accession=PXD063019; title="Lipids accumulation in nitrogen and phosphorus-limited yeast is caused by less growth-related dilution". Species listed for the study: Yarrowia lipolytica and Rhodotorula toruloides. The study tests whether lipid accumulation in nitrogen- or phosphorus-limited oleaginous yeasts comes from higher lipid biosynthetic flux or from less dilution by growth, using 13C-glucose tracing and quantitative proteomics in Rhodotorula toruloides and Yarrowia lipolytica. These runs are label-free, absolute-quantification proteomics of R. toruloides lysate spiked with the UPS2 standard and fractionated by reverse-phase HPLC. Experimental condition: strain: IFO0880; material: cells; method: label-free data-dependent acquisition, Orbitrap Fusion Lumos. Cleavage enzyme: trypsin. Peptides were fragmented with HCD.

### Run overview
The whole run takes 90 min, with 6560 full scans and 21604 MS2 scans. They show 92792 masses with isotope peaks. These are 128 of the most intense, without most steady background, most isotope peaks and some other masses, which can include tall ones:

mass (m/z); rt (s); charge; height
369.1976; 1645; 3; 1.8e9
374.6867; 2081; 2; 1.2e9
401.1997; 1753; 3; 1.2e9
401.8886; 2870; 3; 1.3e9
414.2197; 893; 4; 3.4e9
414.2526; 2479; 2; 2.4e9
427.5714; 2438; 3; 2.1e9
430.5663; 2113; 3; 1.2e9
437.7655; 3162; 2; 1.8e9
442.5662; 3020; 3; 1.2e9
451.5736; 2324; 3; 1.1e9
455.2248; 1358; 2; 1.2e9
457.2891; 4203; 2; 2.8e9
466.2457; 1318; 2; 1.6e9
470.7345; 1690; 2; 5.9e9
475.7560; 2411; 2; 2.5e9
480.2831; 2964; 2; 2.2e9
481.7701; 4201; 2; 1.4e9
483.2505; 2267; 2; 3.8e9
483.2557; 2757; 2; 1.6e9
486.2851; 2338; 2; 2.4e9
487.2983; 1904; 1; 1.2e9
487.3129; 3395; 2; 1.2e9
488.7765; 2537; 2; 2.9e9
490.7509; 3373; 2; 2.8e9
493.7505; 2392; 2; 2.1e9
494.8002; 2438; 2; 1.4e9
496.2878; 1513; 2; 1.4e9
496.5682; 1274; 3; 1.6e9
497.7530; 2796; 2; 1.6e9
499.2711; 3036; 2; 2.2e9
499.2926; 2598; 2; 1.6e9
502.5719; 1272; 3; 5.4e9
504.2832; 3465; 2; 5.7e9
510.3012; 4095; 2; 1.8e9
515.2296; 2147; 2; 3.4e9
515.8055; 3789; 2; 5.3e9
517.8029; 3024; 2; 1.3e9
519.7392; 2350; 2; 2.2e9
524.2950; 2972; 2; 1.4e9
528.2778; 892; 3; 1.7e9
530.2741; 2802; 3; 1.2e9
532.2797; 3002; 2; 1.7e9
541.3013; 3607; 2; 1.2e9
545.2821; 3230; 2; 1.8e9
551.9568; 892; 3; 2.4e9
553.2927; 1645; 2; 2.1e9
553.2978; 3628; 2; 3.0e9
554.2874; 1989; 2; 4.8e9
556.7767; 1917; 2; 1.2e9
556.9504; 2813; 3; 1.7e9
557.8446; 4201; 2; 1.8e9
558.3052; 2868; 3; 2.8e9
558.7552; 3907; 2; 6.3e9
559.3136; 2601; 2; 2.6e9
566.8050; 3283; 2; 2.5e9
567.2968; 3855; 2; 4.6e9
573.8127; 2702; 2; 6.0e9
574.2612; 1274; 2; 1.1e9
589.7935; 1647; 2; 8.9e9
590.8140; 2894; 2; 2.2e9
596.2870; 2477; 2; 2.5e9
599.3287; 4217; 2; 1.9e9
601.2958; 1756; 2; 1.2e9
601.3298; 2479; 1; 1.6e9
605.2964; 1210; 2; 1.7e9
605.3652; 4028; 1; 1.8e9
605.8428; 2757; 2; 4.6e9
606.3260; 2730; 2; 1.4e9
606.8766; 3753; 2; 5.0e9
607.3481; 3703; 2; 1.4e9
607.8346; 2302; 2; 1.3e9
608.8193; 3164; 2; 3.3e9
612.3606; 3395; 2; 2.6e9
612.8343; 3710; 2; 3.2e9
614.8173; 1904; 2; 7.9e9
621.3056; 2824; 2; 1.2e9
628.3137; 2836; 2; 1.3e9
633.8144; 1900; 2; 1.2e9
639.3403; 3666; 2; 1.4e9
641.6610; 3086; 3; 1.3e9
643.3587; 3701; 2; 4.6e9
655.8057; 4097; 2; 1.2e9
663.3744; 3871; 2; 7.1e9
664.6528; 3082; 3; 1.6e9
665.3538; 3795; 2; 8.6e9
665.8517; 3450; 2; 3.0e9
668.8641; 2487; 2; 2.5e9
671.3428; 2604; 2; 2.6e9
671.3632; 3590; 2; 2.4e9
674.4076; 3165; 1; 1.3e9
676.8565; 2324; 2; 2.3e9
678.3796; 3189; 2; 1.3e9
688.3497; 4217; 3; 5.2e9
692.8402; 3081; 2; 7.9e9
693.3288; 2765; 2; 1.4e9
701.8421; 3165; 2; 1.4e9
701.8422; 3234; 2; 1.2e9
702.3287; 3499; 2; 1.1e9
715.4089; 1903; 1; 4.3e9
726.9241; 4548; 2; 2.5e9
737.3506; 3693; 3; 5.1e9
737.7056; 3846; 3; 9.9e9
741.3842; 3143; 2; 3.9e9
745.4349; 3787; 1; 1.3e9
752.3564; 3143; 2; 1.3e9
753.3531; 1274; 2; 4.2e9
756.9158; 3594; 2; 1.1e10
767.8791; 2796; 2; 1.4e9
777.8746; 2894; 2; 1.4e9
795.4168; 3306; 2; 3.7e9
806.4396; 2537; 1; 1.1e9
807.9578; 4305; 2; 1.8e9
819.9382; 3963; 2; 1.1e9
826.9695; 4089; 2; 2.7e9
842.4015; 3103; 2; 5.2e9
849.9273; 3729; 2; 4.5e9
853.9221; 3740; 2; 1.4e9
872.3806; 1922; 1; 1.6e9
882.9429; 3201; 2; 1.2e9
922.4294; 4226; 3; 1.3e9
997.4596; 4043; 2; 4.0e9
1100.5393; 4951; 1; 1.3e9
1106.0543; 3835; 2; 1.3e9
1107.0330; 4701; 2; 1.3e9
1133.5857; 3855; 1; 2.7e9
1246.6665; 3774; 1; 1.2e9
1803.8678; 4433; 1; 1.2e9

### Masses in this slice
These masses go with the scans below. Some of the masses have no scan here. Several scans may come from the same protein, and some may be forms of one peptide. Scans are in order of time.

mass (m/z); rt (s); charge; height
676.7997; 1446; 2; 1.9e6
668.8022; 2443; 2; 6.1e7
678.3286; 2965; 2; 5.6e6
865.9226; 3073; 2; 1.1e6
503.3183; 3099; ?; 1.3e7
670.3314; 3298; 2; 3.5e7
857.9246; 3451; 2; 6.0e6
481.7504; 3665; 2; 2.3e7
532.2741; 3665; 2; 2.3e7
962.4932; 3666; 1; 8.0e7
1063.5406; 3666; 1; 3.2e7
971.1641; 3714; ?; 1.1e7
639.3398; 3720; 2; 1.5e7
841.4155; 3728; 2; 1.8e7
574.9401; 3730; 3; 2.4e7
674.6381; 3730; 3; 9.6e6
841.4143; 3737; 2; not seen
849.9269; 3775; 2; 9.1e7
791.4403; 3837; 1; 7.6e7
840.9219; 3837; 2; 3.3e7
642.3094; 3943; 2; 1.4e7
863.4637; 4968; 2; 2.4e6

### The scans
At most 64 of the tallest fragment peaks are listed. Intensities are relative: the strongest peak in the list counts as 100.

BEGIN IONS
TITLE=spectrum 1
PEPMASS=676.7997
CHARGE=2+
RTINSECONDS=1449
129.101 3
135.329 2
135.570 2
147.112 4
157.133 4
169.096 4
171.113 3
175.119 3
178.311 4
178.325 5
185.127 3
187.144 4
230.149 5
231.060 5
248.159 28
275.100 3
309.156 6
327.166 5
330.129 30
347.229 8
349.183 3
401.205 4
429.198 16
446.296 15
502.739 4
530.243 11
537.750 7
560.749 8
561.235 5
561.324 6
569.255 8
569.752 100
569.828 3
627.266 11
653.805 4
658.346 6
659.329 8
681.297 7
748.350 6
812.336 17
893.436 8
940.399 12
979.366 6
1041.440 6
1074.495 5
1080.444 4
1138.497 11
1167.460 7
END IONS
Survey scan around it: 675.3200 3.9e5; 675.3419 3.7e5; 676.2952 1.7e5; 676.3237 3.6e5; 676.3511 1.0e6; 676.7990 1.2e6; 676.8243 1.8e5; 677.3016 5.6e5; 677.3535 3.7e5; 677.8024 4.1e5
Match: VDPTQMM(+15.99)GQSSR - 95%
Peak identities: 175.119 is y1, 309.156 is PTQ-H2O internal, 327.166 is PTQ internal, 349.183 is y3, 537.750 is y10-CH4SO²⁺, 560.749 is y10-H2O²⁺, 561.235 is y10-NH3²⁺, 569.752 is y10²⁺, 627.266 is y11²⁺, 681.297 is y6, 812.336 is y7, 940.399 is y8, 1041.440 is y9, 1074.495 is y10-CH4SO, 1138.497 is y10

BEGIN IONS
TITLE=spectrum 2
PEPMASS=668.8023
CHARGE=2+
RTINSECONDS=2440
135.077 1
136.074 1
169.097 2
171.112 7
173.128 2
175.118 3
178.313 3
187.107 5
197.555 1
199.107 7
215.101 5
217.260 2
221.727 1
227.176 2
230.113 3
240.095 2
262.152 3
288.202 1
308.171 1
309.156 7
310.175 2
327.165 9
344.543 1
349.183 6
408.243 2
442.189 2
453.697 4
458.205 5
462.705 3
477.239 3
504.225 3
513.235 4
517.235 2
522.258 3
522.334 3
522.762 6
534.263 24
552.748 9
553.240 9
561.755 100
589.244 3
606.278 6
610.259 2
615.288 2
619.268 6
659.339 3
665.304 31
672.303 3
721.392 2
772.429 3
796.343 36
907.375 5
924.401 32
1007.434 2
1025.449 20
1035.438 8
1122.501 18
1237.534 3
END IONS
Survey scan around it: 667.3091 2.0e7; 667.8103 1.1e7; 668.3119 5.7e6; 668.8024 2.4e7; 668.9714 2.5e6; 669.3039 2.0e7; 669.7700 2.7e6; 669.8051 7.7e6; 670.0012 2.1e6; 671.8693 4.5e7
Relative to scan 1, this peptide measures about 15.99 Da lighter. The peaks in common include scan 1's y1 and y3. Moved by the same mass: scan 1's y6 to 665.304, y7 to 796.343, y8 to 924.401, y9 to 1025.449, y10 to 1122.501.
Match: VDPTQMMGQSSR - 99%
Peak identities: 171.112 is PT-CO internal, 175.118 is y1, 187.107 is a2, 199.107 is PT internal, 215.101 is b2, 230.113 is TQ internal, 262.152 is y2, 309.156 is PTQ-H2O internal, 327.165 is PTQ internal, 349.183 is y3, 453.697 is y8-H2O²⁺, 458.205 is PTQM internal, 462.705 is y8²⁺, 477.239 is y4, 504.225 is y9-H2O²⁺, 517.235 is y5-NH3, 534.263 is y5, 552.748 is y10-H2O²⁺, 553.240 is y10-NH3²⁺, 561.755 is y10²⁺, 589.244 is PTQMM internal, 610.259 is y11-H2O²⁺, 619.268 is y11²⁺, 665.304 is y6, 672.303 is b6, 796.343 is y7, 907.375 is y8-NH3, 924.401 is y8, 1007.434 is y9-H2O, 1025.449 is y9, 1122.501 is y10, 1237.534 is y11

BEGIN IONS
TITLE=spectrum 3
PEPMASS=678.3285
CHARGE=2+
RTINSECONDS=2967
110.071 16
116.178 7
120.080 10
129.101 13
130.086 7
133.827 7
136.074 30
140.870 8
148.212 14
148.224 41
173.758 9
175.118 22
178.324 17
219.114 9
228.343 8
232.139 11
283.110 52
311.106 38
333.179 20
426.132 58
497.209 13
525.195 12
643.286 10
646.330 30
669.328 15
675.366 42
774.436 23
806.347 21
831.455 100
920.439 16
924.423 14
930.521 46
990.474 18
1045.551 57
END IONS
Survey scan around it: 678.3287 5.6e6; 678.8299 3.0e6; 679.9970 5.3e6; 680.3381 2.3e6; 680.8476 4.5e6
Match: M(+15.99)YDVGVGTALADK - 99%
Peak identities: 129.101 is y1-H2O, 130.086 is y1-NH3, 136.074 is imm. Y, 283.110 is a2, 311.106 is b2, 333.179 is y3, 426.132 is b3, 497.209 is a4, 525.195 is b4, 646.330 is precursor-CH4SO²⁺, 669.328 is precursor-H2O²⁺, 675.366 is y7, 774.436 is y8, 831.455 is y9, 930.521 is y10, 1045.551 is y11

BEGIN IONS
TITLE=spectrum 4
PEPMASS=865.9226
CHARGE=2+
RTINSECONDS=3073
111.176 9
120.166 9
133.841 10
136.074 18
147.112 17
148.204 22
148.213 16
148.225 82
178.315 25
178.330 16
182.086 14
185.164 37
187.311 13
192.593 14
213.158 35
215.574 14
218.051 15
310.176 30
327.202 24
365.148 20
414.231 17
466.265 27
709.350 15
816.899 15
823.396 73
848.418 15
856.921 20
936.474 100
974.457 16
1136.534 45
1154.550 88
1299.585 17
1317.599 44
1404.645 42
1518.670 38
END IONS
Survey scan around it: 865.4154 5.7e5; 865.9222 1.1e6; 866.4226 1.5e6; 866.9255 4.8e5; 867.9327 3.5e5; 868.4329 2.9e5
Match: VLNSYW(+31.99)INQDGVYK - 90%
Peak identities: 136.074 is imm. Y, 147.112 is y1, 185.164 is a2, 213.158 is b2, 310.176 is y2, 327.202 is b3, 365.148 is NSY internal, 414.231 is b4, 466.265 is y4, 709.350 is y6, 823.396 is y7, 856.921 is precursor-H2O²⁺, 936.474 is y8, 1136.534 is y9-H2O, 1154.550 is y9, 1299.585 is y10-H2O, 1317.599 is y10, 1404.645 is y11, 1518.670 is y12

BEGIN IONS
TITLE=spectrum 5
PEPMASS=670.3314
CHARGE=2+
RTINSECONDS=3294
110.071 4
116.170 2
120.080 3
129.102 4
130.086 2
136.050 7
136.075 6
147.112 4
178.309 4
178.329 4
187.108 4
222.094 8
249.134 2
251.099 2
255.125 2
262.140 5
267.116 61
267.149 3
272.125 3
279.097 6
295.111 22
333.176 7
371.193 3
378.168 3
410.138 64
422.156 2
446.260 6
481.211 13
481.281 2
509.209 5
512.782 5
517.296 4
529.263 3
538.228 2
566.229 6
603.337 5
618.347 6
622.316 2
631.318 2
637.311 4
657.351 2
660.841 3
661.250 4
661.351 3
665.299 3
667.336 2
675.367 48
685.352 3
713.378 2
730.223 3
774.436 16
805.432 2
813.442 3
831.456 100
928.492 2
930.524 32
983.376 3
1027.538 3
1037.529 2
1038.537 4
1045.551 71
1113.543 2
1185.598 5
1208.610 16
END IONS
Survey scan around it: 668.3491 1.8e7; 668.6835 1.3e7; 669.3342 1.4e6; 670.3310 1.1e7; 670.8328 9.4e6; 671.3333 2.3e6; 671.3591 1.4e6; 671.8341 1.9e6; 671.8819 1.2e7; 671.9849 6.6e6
Against scan 3, this peptide measures about 15.99 Da lighter. Recurring here: that scan's y3, y7, y8, y9, y10 and y11. Shifted by that mass: that scan's b2 to 295.111, b3 to 410.138, b4 to 509.209.
Match: MYDVGVGTALADK - 99%
Peak identities: 129.102 is y1-H2O, 130.086 is y1-NH3, 136.075 is imm. Y, 147.112 is y1, 262.140 is y2, 267.116 is a2, 272.125 is DVG internal, 279.097 is YD internal, 295.111 is b2, 333.176 is y3, 371.193 is DVGV internal, 378.168 is YDV internal, 410.138 is b3, 446.260 is y4, 481.211 is a4, 509.209 is b4, 517.296 is y5, 566.229 is b5, 618.347 is y6, 657.351 is y7-H2O, 665.299 is b6, 675.367 is y7, 774.436 is y8, 813.442 is y9-H2O, 831.456 is y9, 930.524 is y10, 1027.538 is y11-H2O, 1045.551 is y11, 1208.610 is y12

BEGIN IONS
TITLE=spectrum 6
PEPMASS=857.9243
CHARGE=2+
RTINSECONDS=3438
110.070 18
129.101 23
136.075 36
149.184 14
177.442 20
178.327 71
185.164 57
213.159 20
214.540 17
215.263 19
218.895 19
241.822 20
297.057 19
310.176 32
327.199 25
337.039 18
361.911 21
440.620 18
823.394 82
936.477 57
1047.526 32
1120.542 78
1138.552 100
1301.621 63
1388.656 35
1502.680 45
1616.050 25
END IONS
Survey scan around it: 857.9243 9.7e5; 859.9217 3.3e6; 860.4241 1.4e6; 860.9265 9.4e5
Compared with scan 4, the neutral mass is about 16.00 Da lighter. Shared peaks include scan 4's b2, b3, y2, y7 and y8. Shifted by that mass: scan 4's y9 to 1138.552, y10 to 1301.621, y11 to 1388.656, y12 to 1502.680.
Match: VLNSYW(+15.99)INQDGVYK - 90%
Peak identities: 129.101 is y1-H2O, 136.075 is imm. Y, 185.164 is a2, 213.159 is b2, 310.176 is y2, 327.199 is b3, 823.394 is y7, 936.477 is y8, 1120.542 is y9-H2O, 1138.552 is y9, 1301.621 is y10, 1388.656 is y11, 1502.680 is y12

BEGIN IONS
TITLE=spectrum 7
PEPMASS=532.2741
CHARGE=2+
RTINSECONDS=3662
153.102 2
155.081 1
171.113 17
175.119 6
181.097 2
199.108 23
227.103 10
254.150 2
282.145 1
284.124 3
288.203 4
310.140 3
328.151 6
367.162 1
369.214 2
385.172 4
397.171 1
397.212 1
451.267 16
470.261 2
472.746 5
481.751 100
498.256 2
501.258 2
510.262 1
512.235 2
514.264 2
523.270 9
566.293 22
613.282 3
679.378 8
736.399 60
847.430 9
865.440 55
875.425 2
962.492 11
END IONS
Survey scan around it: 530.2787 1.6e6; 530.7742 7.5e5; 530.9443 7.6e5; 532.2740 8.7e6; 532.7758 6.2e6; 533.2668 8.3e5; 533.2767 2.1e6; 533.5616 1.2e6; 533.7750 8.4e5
Match: TPEGIDYLR - 99%
Peak identities: 171.113 is a2, 175.119 is y1, 181.097 is b2-H2O, 199.108 is b2, 227.103 is PE internal, 284.124 is PEG internal, 288.203 is y2, 310.140 is b3-H2O, 328.151 is b3, 367.162 is b4-H2O, 385.172 is b4, 451.267 is y3, 470.261 is a5, 472.746 is y8-H2O²⁺, 481.751 is y8²⁺, 498.256 is b5, 512.235 is PEGID internal, 523.270 is precursor-H2O²⁺, 566.293 is y4, 613.282 is b6, 679.378 is y5, 736.399 is y6, 847.430 is y7-H2O, 865.440 is y7, 962.492 is y8

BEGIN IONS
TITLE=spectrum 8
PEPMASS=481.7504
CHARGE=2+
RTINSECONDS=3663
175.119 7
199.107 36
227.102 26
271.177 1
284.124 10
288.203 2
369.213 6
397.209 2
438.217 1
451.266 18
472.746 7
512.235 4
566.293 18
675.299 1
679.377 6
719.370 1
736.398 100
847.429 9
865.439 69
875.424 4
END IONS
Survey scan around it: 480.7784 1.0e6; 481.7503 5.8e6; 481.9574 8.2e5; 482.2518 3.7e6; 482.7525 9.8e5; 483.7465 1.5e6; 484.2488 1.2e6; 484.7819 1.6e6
Compared with scan 7, this peptide measures about 101.05 Da lighter. The two peak together, so the shorter may have broken off the longer in the ion source. Recurring here: scan 7's y1, y2, y3, y4, y5, y6 and y7. Moved by the same mass: that scan's b3 to 227.102 (b2 here), b4 to 284.124 (b3 here), b5 to 397.209 (b4 here), b6 to 512.235 (b5 here).
Match: PEGIDYLR - 99%
Peak identities: 175.119 is y1, 199.107 is a2, 227.102 is b2, 271.177 is y2-NH3, 284.124 is b3, 288.203 is y2, 369.213 is a4, 397.209 is b4, 451.266 is y3, 472.746 is precursor-H2O²⁺, 512.235 is b5, 566.293 is y4, 675.299 is b6, 679.377 is y5, 719.370 is y6-NH3, 736.398 is y6, 847.429 is y7-H2O, 865.439 is y7

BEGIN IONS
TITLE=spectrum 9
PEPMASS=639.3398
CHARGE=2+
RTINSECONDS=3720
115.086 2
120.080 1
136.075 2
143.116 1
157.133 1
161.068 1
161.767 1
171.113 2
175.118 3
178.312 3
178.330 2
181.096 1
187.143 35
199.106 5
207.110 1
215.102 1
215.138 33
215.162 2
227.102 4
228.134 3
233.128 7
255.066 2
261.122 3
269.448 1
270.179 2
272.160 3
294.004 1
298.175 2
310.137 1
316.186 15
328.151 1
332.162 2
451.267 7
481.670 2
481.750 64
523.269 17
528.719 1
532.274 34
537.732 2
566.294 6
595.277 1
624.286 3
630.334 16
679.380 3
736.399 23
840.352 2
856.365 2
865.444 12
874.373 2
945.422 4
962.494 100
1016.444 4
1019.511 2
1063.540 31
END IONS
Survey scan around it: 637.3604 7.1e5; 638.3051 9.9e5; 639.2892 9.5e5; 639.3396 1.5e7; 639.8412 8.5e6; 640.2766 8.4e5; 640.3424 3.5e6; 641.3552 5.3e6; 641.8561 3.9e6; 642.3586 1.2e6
Compared with scan 7, the neutral mass is about 214.13 Da heavier. Recurring here: that scan's y1, y3, y4, y5, y6, y7, y8 and y8²⁺.
Match: TLTPEGIDYLR - 99%
Peak identities: 136.075 is imm. Y, 143.116 is GI-CO internal, 171.113 is GI internal, 175.118 is y1, 181.096 is TP-H2O internal, 187.143 is a2, 199.106 is TP internal, 215.138 is b2, 227.102 is PE internal, 298.175 is b3-H2O, 310.137 is TPE-H2O internal, 316.186 is b3, 328.151 is TPE internal, 451.267 is y3, 481.750 is y8²⁺, 523.269 is y9-H2O²⁺, 532.274 is y9²⁺, 566.294 is y4, 630.334 is precursor-H2O²⁺, 679.380 is y5, 736.399 is y6, 865.444 is y7, 962.494 is y8, 1063.540 is y9

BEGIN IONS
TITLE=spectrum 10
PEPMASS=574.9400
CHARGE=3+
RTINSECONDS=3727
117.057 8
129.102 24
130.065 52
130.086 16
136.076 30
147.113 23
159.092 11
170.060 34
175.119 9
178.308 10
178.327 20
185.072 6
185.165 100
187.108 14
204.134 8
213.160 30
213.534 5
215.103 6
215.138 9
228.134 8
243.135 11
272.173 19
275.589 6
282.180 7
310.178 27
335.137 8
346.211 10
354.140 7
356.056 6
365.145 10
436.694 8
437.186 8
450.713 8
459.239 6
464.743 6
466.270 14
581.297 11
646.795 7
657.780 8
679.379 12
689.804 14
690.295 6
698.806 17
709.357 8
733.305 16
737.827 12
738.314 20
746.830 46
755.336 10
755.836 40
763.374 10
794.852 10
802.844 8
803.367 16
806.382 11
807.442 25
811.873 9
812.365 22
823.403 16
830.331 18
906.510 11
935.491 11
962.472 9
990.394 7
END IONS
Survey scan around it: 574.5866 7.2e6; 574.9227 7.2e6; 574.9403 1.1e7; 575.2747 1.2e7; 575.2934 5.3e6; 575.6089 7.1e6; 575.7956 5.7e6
Match: not identified

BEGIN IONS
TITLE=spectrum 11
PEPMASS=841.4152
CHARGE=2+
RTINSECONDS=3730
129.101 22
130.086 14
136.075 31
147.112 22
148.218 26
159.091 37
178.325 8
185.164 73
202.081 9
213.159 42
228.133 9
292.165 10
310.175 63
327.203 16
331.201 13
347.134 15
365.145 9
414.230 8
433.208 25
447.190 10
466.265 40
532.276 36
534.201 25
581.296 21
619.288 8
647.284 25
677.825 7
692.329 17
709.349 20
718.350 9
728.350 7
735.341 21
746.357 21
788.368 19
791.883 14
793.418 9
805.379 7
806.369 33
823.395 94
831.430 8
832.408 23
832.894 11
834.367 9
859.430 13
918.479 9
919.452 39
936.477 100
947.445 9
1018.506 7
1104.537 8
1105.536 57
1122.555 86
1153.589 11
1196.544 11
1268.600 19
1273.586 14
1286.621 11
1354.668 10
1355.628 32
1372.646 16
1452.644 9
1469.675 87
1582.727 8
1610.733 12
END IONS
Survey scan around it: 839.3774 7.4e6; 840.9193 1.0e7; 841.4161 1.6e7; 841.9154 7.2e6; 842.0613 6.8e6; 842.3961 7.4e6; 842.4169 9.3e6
Match: no confident match

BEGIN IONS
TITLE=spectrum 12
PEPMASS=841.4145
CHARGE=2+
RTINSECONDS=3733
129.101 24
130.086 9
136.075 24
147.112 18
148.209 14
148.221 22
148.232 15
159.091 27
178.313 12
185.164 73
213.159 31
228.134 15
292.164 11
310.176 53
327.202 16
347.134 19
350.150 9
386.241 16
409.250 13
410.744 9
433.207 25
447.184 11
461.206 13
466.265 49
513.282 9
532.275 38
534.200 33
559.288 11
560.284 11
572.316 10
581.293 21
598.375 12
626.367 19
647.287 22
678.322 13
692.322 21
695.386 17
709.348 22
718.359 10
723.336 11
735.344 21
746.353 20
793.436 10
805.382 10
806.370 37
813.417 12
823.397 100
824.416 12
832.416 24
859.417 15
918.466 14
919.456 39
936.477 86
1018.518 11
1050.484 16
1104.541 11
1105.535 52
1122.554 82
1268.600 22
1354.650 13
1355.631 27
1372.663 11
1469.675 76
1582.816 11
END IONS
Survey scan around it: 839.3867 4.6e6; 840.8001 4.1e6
Match: unassigned

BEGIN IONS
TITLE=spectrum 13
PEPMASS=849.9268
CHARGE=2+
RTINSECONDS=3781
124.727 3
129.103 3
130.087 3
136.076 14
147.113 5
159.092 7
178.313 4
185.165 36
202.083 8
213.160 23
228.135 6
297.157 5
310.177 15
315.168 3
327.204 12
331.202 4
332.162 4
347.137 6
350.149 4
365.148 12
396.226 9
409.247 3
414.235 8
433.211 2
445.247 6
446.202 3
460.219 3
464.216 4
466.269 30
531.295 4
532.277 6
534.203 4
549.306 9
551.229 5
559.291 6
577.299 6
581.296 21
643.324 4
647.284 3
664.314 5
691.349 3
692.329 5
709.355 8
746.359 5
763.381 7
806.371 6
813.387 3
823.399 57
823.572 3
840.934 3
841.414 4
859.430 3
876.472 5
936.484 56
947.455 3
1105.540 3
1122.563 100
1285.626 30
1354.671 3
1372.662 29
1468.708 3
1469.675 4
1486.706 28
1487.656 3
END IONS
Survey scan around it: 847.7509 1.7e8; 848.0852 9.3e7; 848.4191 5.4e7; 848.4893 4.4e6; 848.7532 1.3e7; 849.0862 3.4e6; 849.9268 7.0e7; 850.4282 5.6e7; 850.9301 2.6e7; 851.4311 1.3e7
Relative to scan 6, this peptide measures about 16.00 Da lighter. Recurring here: scan 6's b2, b3, y2, y7 and y8. Moved by the same mass: that scan's y9 to 1122.563, y10 to 1285.626, y11 to 1372.662, y12 to 1486.706.
Match: VLNSYWINQDGVYK - 99%
Peak identities: 129.103 is y1-H2O, 130.087 is y1-NH3, 136.076 is imm. Y, 147.113 is y1, 159.092 is imm. W, 185.165 is a2, 202.083 is NS internal, 213.160 is b2, 228.135 is LN internal, 297.157 is LNS-H2O internal, 310.177 is y2, 315.168 is LNS internal, 327.204 is b3, 347.137 is NSY-H2O internal, 350.149 is YW internal, 365.148 is NSY internal, 396.226 is b4-H2O, 409.247 is y3, 414.235 is b4, 466.269 is y4, 549.306 is a5, 551.229 is NSYW internal, 559.291 is b5-H2O, 577.299 is b5, 581.296 is y5, 691.349 is y6-H2O, 692.329 is y6-NH3, 709.355 is y6, 746.359 is b6-NH3, 763.381 is b6, 806.371 is y7-NH3, 823.399 is y7, 840.934 is precursor-H2O²⁺, 841.414 is precursor-NH3²⁺, 876.472 is b7, 936.484 is y8, 1105.540 is y9-NH3, 1122.563 is y9, 1285.626 is y10, 1372.662 is y11, 1469.675 is y12-NH3, 1486.706 is y12

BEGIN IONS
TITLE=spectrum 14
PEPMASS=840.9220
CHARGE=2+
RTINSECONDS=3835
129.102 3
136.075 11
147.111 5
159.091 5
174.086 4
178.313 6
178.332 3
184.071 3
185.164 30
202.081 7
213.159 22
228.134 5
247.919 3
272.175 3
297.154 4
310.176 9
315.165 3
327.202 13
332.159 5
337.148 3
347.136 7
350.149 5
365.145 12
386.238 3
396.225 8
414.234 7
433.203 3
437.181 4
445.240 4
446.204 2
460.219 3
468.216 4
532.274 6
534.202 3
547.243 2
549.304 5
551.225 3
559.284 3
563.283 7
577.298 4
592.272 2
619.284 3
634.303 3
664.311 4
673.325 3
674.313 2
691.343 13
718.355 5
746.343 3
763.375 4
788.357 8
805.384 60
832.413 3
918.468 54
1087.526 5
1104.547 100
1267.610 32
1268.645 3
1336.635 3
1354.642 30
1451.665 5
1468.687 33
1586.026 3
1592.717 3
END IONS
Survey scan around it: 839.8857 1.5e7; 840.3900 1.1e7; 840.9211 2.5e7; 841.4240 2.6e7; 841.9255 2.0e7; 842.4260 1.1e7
Against scan 13, this peptide measures about 18.01 Da lighter. Recurring here: scan 13's b2, b3, b4, b5, b6, y1 and y2. Moved by the same mass: scan 13's y5 to 563.283, y6 to 691.343, y7 to 805.384, y8 to 918.468, y9 to 1104.547.
Match: VLNSYWINQD(-18.01)GVYK - 85%
Peak identities: 129.102 is y1-H2O, 136.075 is imm. Y, 147.111 is y1, 159.091 is imm. W, 174.086 is NS-CO internal, 184.071 is NS-H2O internal, 185.164 is a2, 202.081 is NS internal, 213.159 is b2, 228.134 is LN internal, 297.154 is LNS-H2O internal, 310.176 is y2, 315.165 is LNS internal, 327.202 is b3, 347.136 is NSY-H2O internal, 350.149 is YW internal, 365.145 is NSY internal, 386.238 is a4, 396.225 is b4-H2O, 414.234 is b4, 437.181 is SYW internal, 549.304 is a5, 551.225 is NSYW internal, 559.284 is b5-H2O, 563.283 is y5, 577.298 is b5, 634.303 is y10²⁺, 673.325 is y6-H2O, 674.313 is y6-NH3, 691.343 is y6, 746.343 is b6-NH3, 763.375 is b6, 788.357 is y7-NH3, 805.384 is y7, 832.413 is precursor-NH3²⁺, 918.468 is y8, 1087.526 is y9-NH3, 1104.547 is y9, 1267.610 is y10, 1336.635 is y11-H2O, 1354.642 is y11, 1451.665 is y12-NH3, 1468.687 is y12

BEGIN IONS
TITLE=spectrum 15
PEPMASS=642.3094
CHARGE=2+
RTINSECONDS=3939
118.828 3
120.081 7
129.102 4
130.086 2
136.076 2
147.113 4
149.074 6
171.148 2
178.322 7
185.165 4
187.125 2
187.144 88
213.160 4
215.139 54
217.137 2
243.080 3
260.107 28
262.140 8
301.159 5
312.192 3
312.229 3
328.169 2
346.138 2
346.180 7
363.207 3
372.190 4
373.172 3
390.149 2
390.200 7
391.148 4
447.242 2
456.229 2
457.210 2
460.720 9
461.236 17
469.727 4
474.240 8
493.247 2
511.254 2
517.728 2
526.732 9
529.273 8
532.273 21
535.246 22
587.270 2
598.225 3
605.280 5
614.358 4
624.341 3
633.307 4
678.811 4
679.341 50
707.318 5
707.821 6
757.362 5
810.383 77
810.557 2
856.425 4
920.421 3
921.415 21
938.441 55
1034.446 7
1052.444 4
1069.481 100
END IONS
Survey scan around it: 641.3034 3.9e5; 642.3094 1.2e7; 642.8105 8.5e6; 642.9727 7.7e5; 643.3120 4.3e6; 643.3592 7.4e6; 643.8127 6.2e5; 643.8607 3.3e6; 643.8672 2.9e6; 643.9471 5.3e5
Match: TLMQMFAAQDK - 99%
Peak identities: 120.081 is imm. F, 129.102 is y1-H2O, 130.086 is y1-NH3, 147.113 is y1, 187.144 is a2, 215.139 is b2, 260.107 is MQ internal, 262.140 is y2, 328.169 is b3-H2O, 346.180 is b3, 372.190 is y3-H2O, 373.172 is y3-NH3, 390.200 is y3, 391.148 is MQM internal, 456.229 is b4-H2O, 457.210 is b4-NH3, 460.720 is y8-H2O²⁺, 461.236 is y4, 469.727 is y8²⁺, 474.240 is b4, 526.732 is y9-NH3²⁺, 532.273 is y5, 535.246 is y9²⁺, 587.270 is b5-H2O, 605.280 is b5, 633.307 is precursor-H2O²⁺, 679.341 is y6, 810.383 is y7, 921.415 is y8-NH3, 938.441 is y8, 1069.481 is y9

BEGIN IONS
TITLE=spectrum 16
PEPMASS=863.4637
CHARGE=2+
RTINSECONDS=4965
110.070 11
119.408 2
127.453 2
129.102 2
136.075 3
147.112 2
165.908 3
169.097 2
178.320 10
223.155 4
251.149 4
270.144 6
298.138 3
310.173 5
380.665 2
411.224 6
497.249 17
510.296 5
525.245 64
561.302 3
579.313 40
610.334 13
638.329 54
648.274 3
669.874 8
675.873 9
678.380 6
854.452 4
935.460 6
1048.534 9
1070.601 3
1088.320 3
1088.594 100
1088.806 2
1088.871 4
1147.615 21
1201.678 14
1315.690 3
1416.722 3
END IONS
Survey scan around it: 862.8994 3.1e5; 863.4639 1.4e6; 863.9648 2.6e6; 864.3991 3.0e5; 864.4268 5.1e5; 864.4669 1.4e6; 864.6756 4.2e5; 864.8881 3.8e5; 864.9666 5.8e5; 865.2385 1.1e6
Match: (-18.01)-EYLHLPAEIVPATYK - 70%
Peak identities: 110.070 is imm. H, 129.102 is y1-H2O, 136.075 is imm. Y, 147.112 is y1, 169.097 is PA internal, 223.155 is LH-CO internal, 251.149 is LH internal, 270.144 is PAT internal, 298.138 is PAE internal, 310.173 is y2, 411.224 is y3, 497.249 is a4, 525.245 is b4, 561.302 is y5-H2O, 579.313 is y5, 610.334 is a5, 638.329 is b5, 669.874 is y12²⁺, 678.380 is y6, 854.452 is precursor-H2O²⁺, 935.460 is b8, 1048.534 is b9, 1088.594 is y10, 1147.615 is b10, 1201.678 is y11, 1315.690 is b12

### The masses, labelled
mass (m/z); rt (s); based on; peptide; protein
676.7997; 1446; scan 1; VDPTQMM(+15.99)GQSSR; Complexed with Cdc5 protein Cwf19 (A0A0K3CQB7)
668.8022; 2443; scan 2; VDPTQMMGQSSR; Complexed with Cdc5 protein Cwf19 (A0A0K3CQB7)
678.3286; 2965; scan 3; M(+15.99)YDVGVGTALADK; Complexed with Cdc5 protein Cwf19 (A0A0K3CQB7)
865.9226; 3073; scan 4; VLNSYW(+31.99)INQDGVYK; Ribosomal protein L15 (A0A511K6U7)
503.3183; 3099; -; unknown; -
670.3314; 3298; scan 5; MYDVGVGTALADK; Complexed with Cdc5 protein Cwf19 (A0A0K3CQB7)
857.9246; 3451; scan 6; VLNSYW(+15.99)INQDGVYK; Ribosomal protein L15 (A0A511K6U7)
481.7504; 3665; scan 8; PEGIDYLR; BY PROTMAP: gi|472588454|gb|EMS25926.1| 40S ribosomal protein s10 [Rhodosporidium toruloides NP11] gi|647396246|emb|CDR38270.1| RHTO0S03e07228g1_1 [Rhodosporidium toruloides] (A0A0K3C7U8)
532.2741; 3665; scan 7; TPEGIDYLR; BY PROTMAP: gi|472588454|gb|EMS25926.1| 40S ribosomal protein s10 [Rhodosporidium toruloides NP11] gi|647396246|emb|CDR38270.1| RHTO0S03e07228g1_1 [Rhodosporidium toruloides] (A0A0K3C7U8)
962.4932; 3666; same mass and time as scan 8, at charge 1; PEGIDYLR; BY PROTMAP: gi|472588454|gb|EMS25926.1| 40S ribosomal protein s10 [Rhodosporidium toruloides NP11] gi|647396246|emb|CDR38270.1| RHTO0S03e07228g1_1 [Rhodosporidium toruloides] (A0A0K3C7U8)
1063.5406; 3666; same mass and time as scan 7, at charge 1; TPEGIDYLR; BY PROTMAP: gi|472588454|gb|EMS25926.1| 40S ribosomal protein s10 [Rhodosporidium toruloides NP11] gi|647396246|emb|CDR38270.1| RHTO0S03e07228g1_1 [Rhodosporidium toruloides] (A0A0K3C7U8)
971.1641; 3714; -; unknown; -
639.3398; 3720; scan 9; TLTPEGIDYLR; BY PROTMAP: gi|472588454|gb|EMS25926.1| 40S ribosomal protein s10 [Rhodosporidium toruloides NP11] gi|647396246|emb|CDR38270.1| RHTO0S03e07228g1_1 [Rhodosporidium toruloides] (A0A0K3C7U8)
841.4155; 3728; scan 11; unknown; -
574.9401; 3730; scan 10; unknown; -
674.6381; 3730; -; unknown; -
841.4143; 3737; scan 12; unknown; -
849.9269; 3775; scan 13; VLNSYWINQDGVYK; Ribosomal protein L15 (A0A511K6U7)
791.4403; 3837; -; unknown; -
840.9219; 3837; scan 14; VLNSYWINQD(-18.01)GVYK; Ribosomal protein L15 (A0A511K6U7)
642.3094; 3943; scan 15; TLMQMFAAQDK; Complexed with Cdc5 protein Cwf19 (A0A0K3CQB7)
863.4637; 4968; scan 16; (-18.01)-EYLHLPAEIVPATYK (uncertain); BY PROTMAP: gi|472588454|gb|EMS25926.1| 40S ribosomal protein s10 [Rhodosporidium toruloides NP11] gi|647396246|emb|CDR38270.1| RHTO0S03e07228g1_1 [Rhodosporidium toruloides] (A0A0K3C7U8), if the peptide is right

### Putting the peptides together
- Scans 1, 2, 3, 5 and 15: 3 peptides of Complexed with Cdc5 protein Cwf19 (FGENESH: predicted gene_15.24, A0A0K3CQB7). These scans cover residues 183-194, 492-504 and 686-696 of its 872 residues.
- Scans 7, 8 and 9: 3 peptides of BY PROTMAP: gi|472588454|gb|EMS25926.1| 40S ribosomal protein s10 [Rhodosporidium toruloides NP11] gi|647396246|emb|CDR38270.1| RHTO0S03e07228g1_1 [Rhodosporidium toruloides] (FGENESH: predicted gene_1.568, A0A0K3C7U8). These scans cover residues 67-77 of its 151 residues. Scan 16 may belong here too.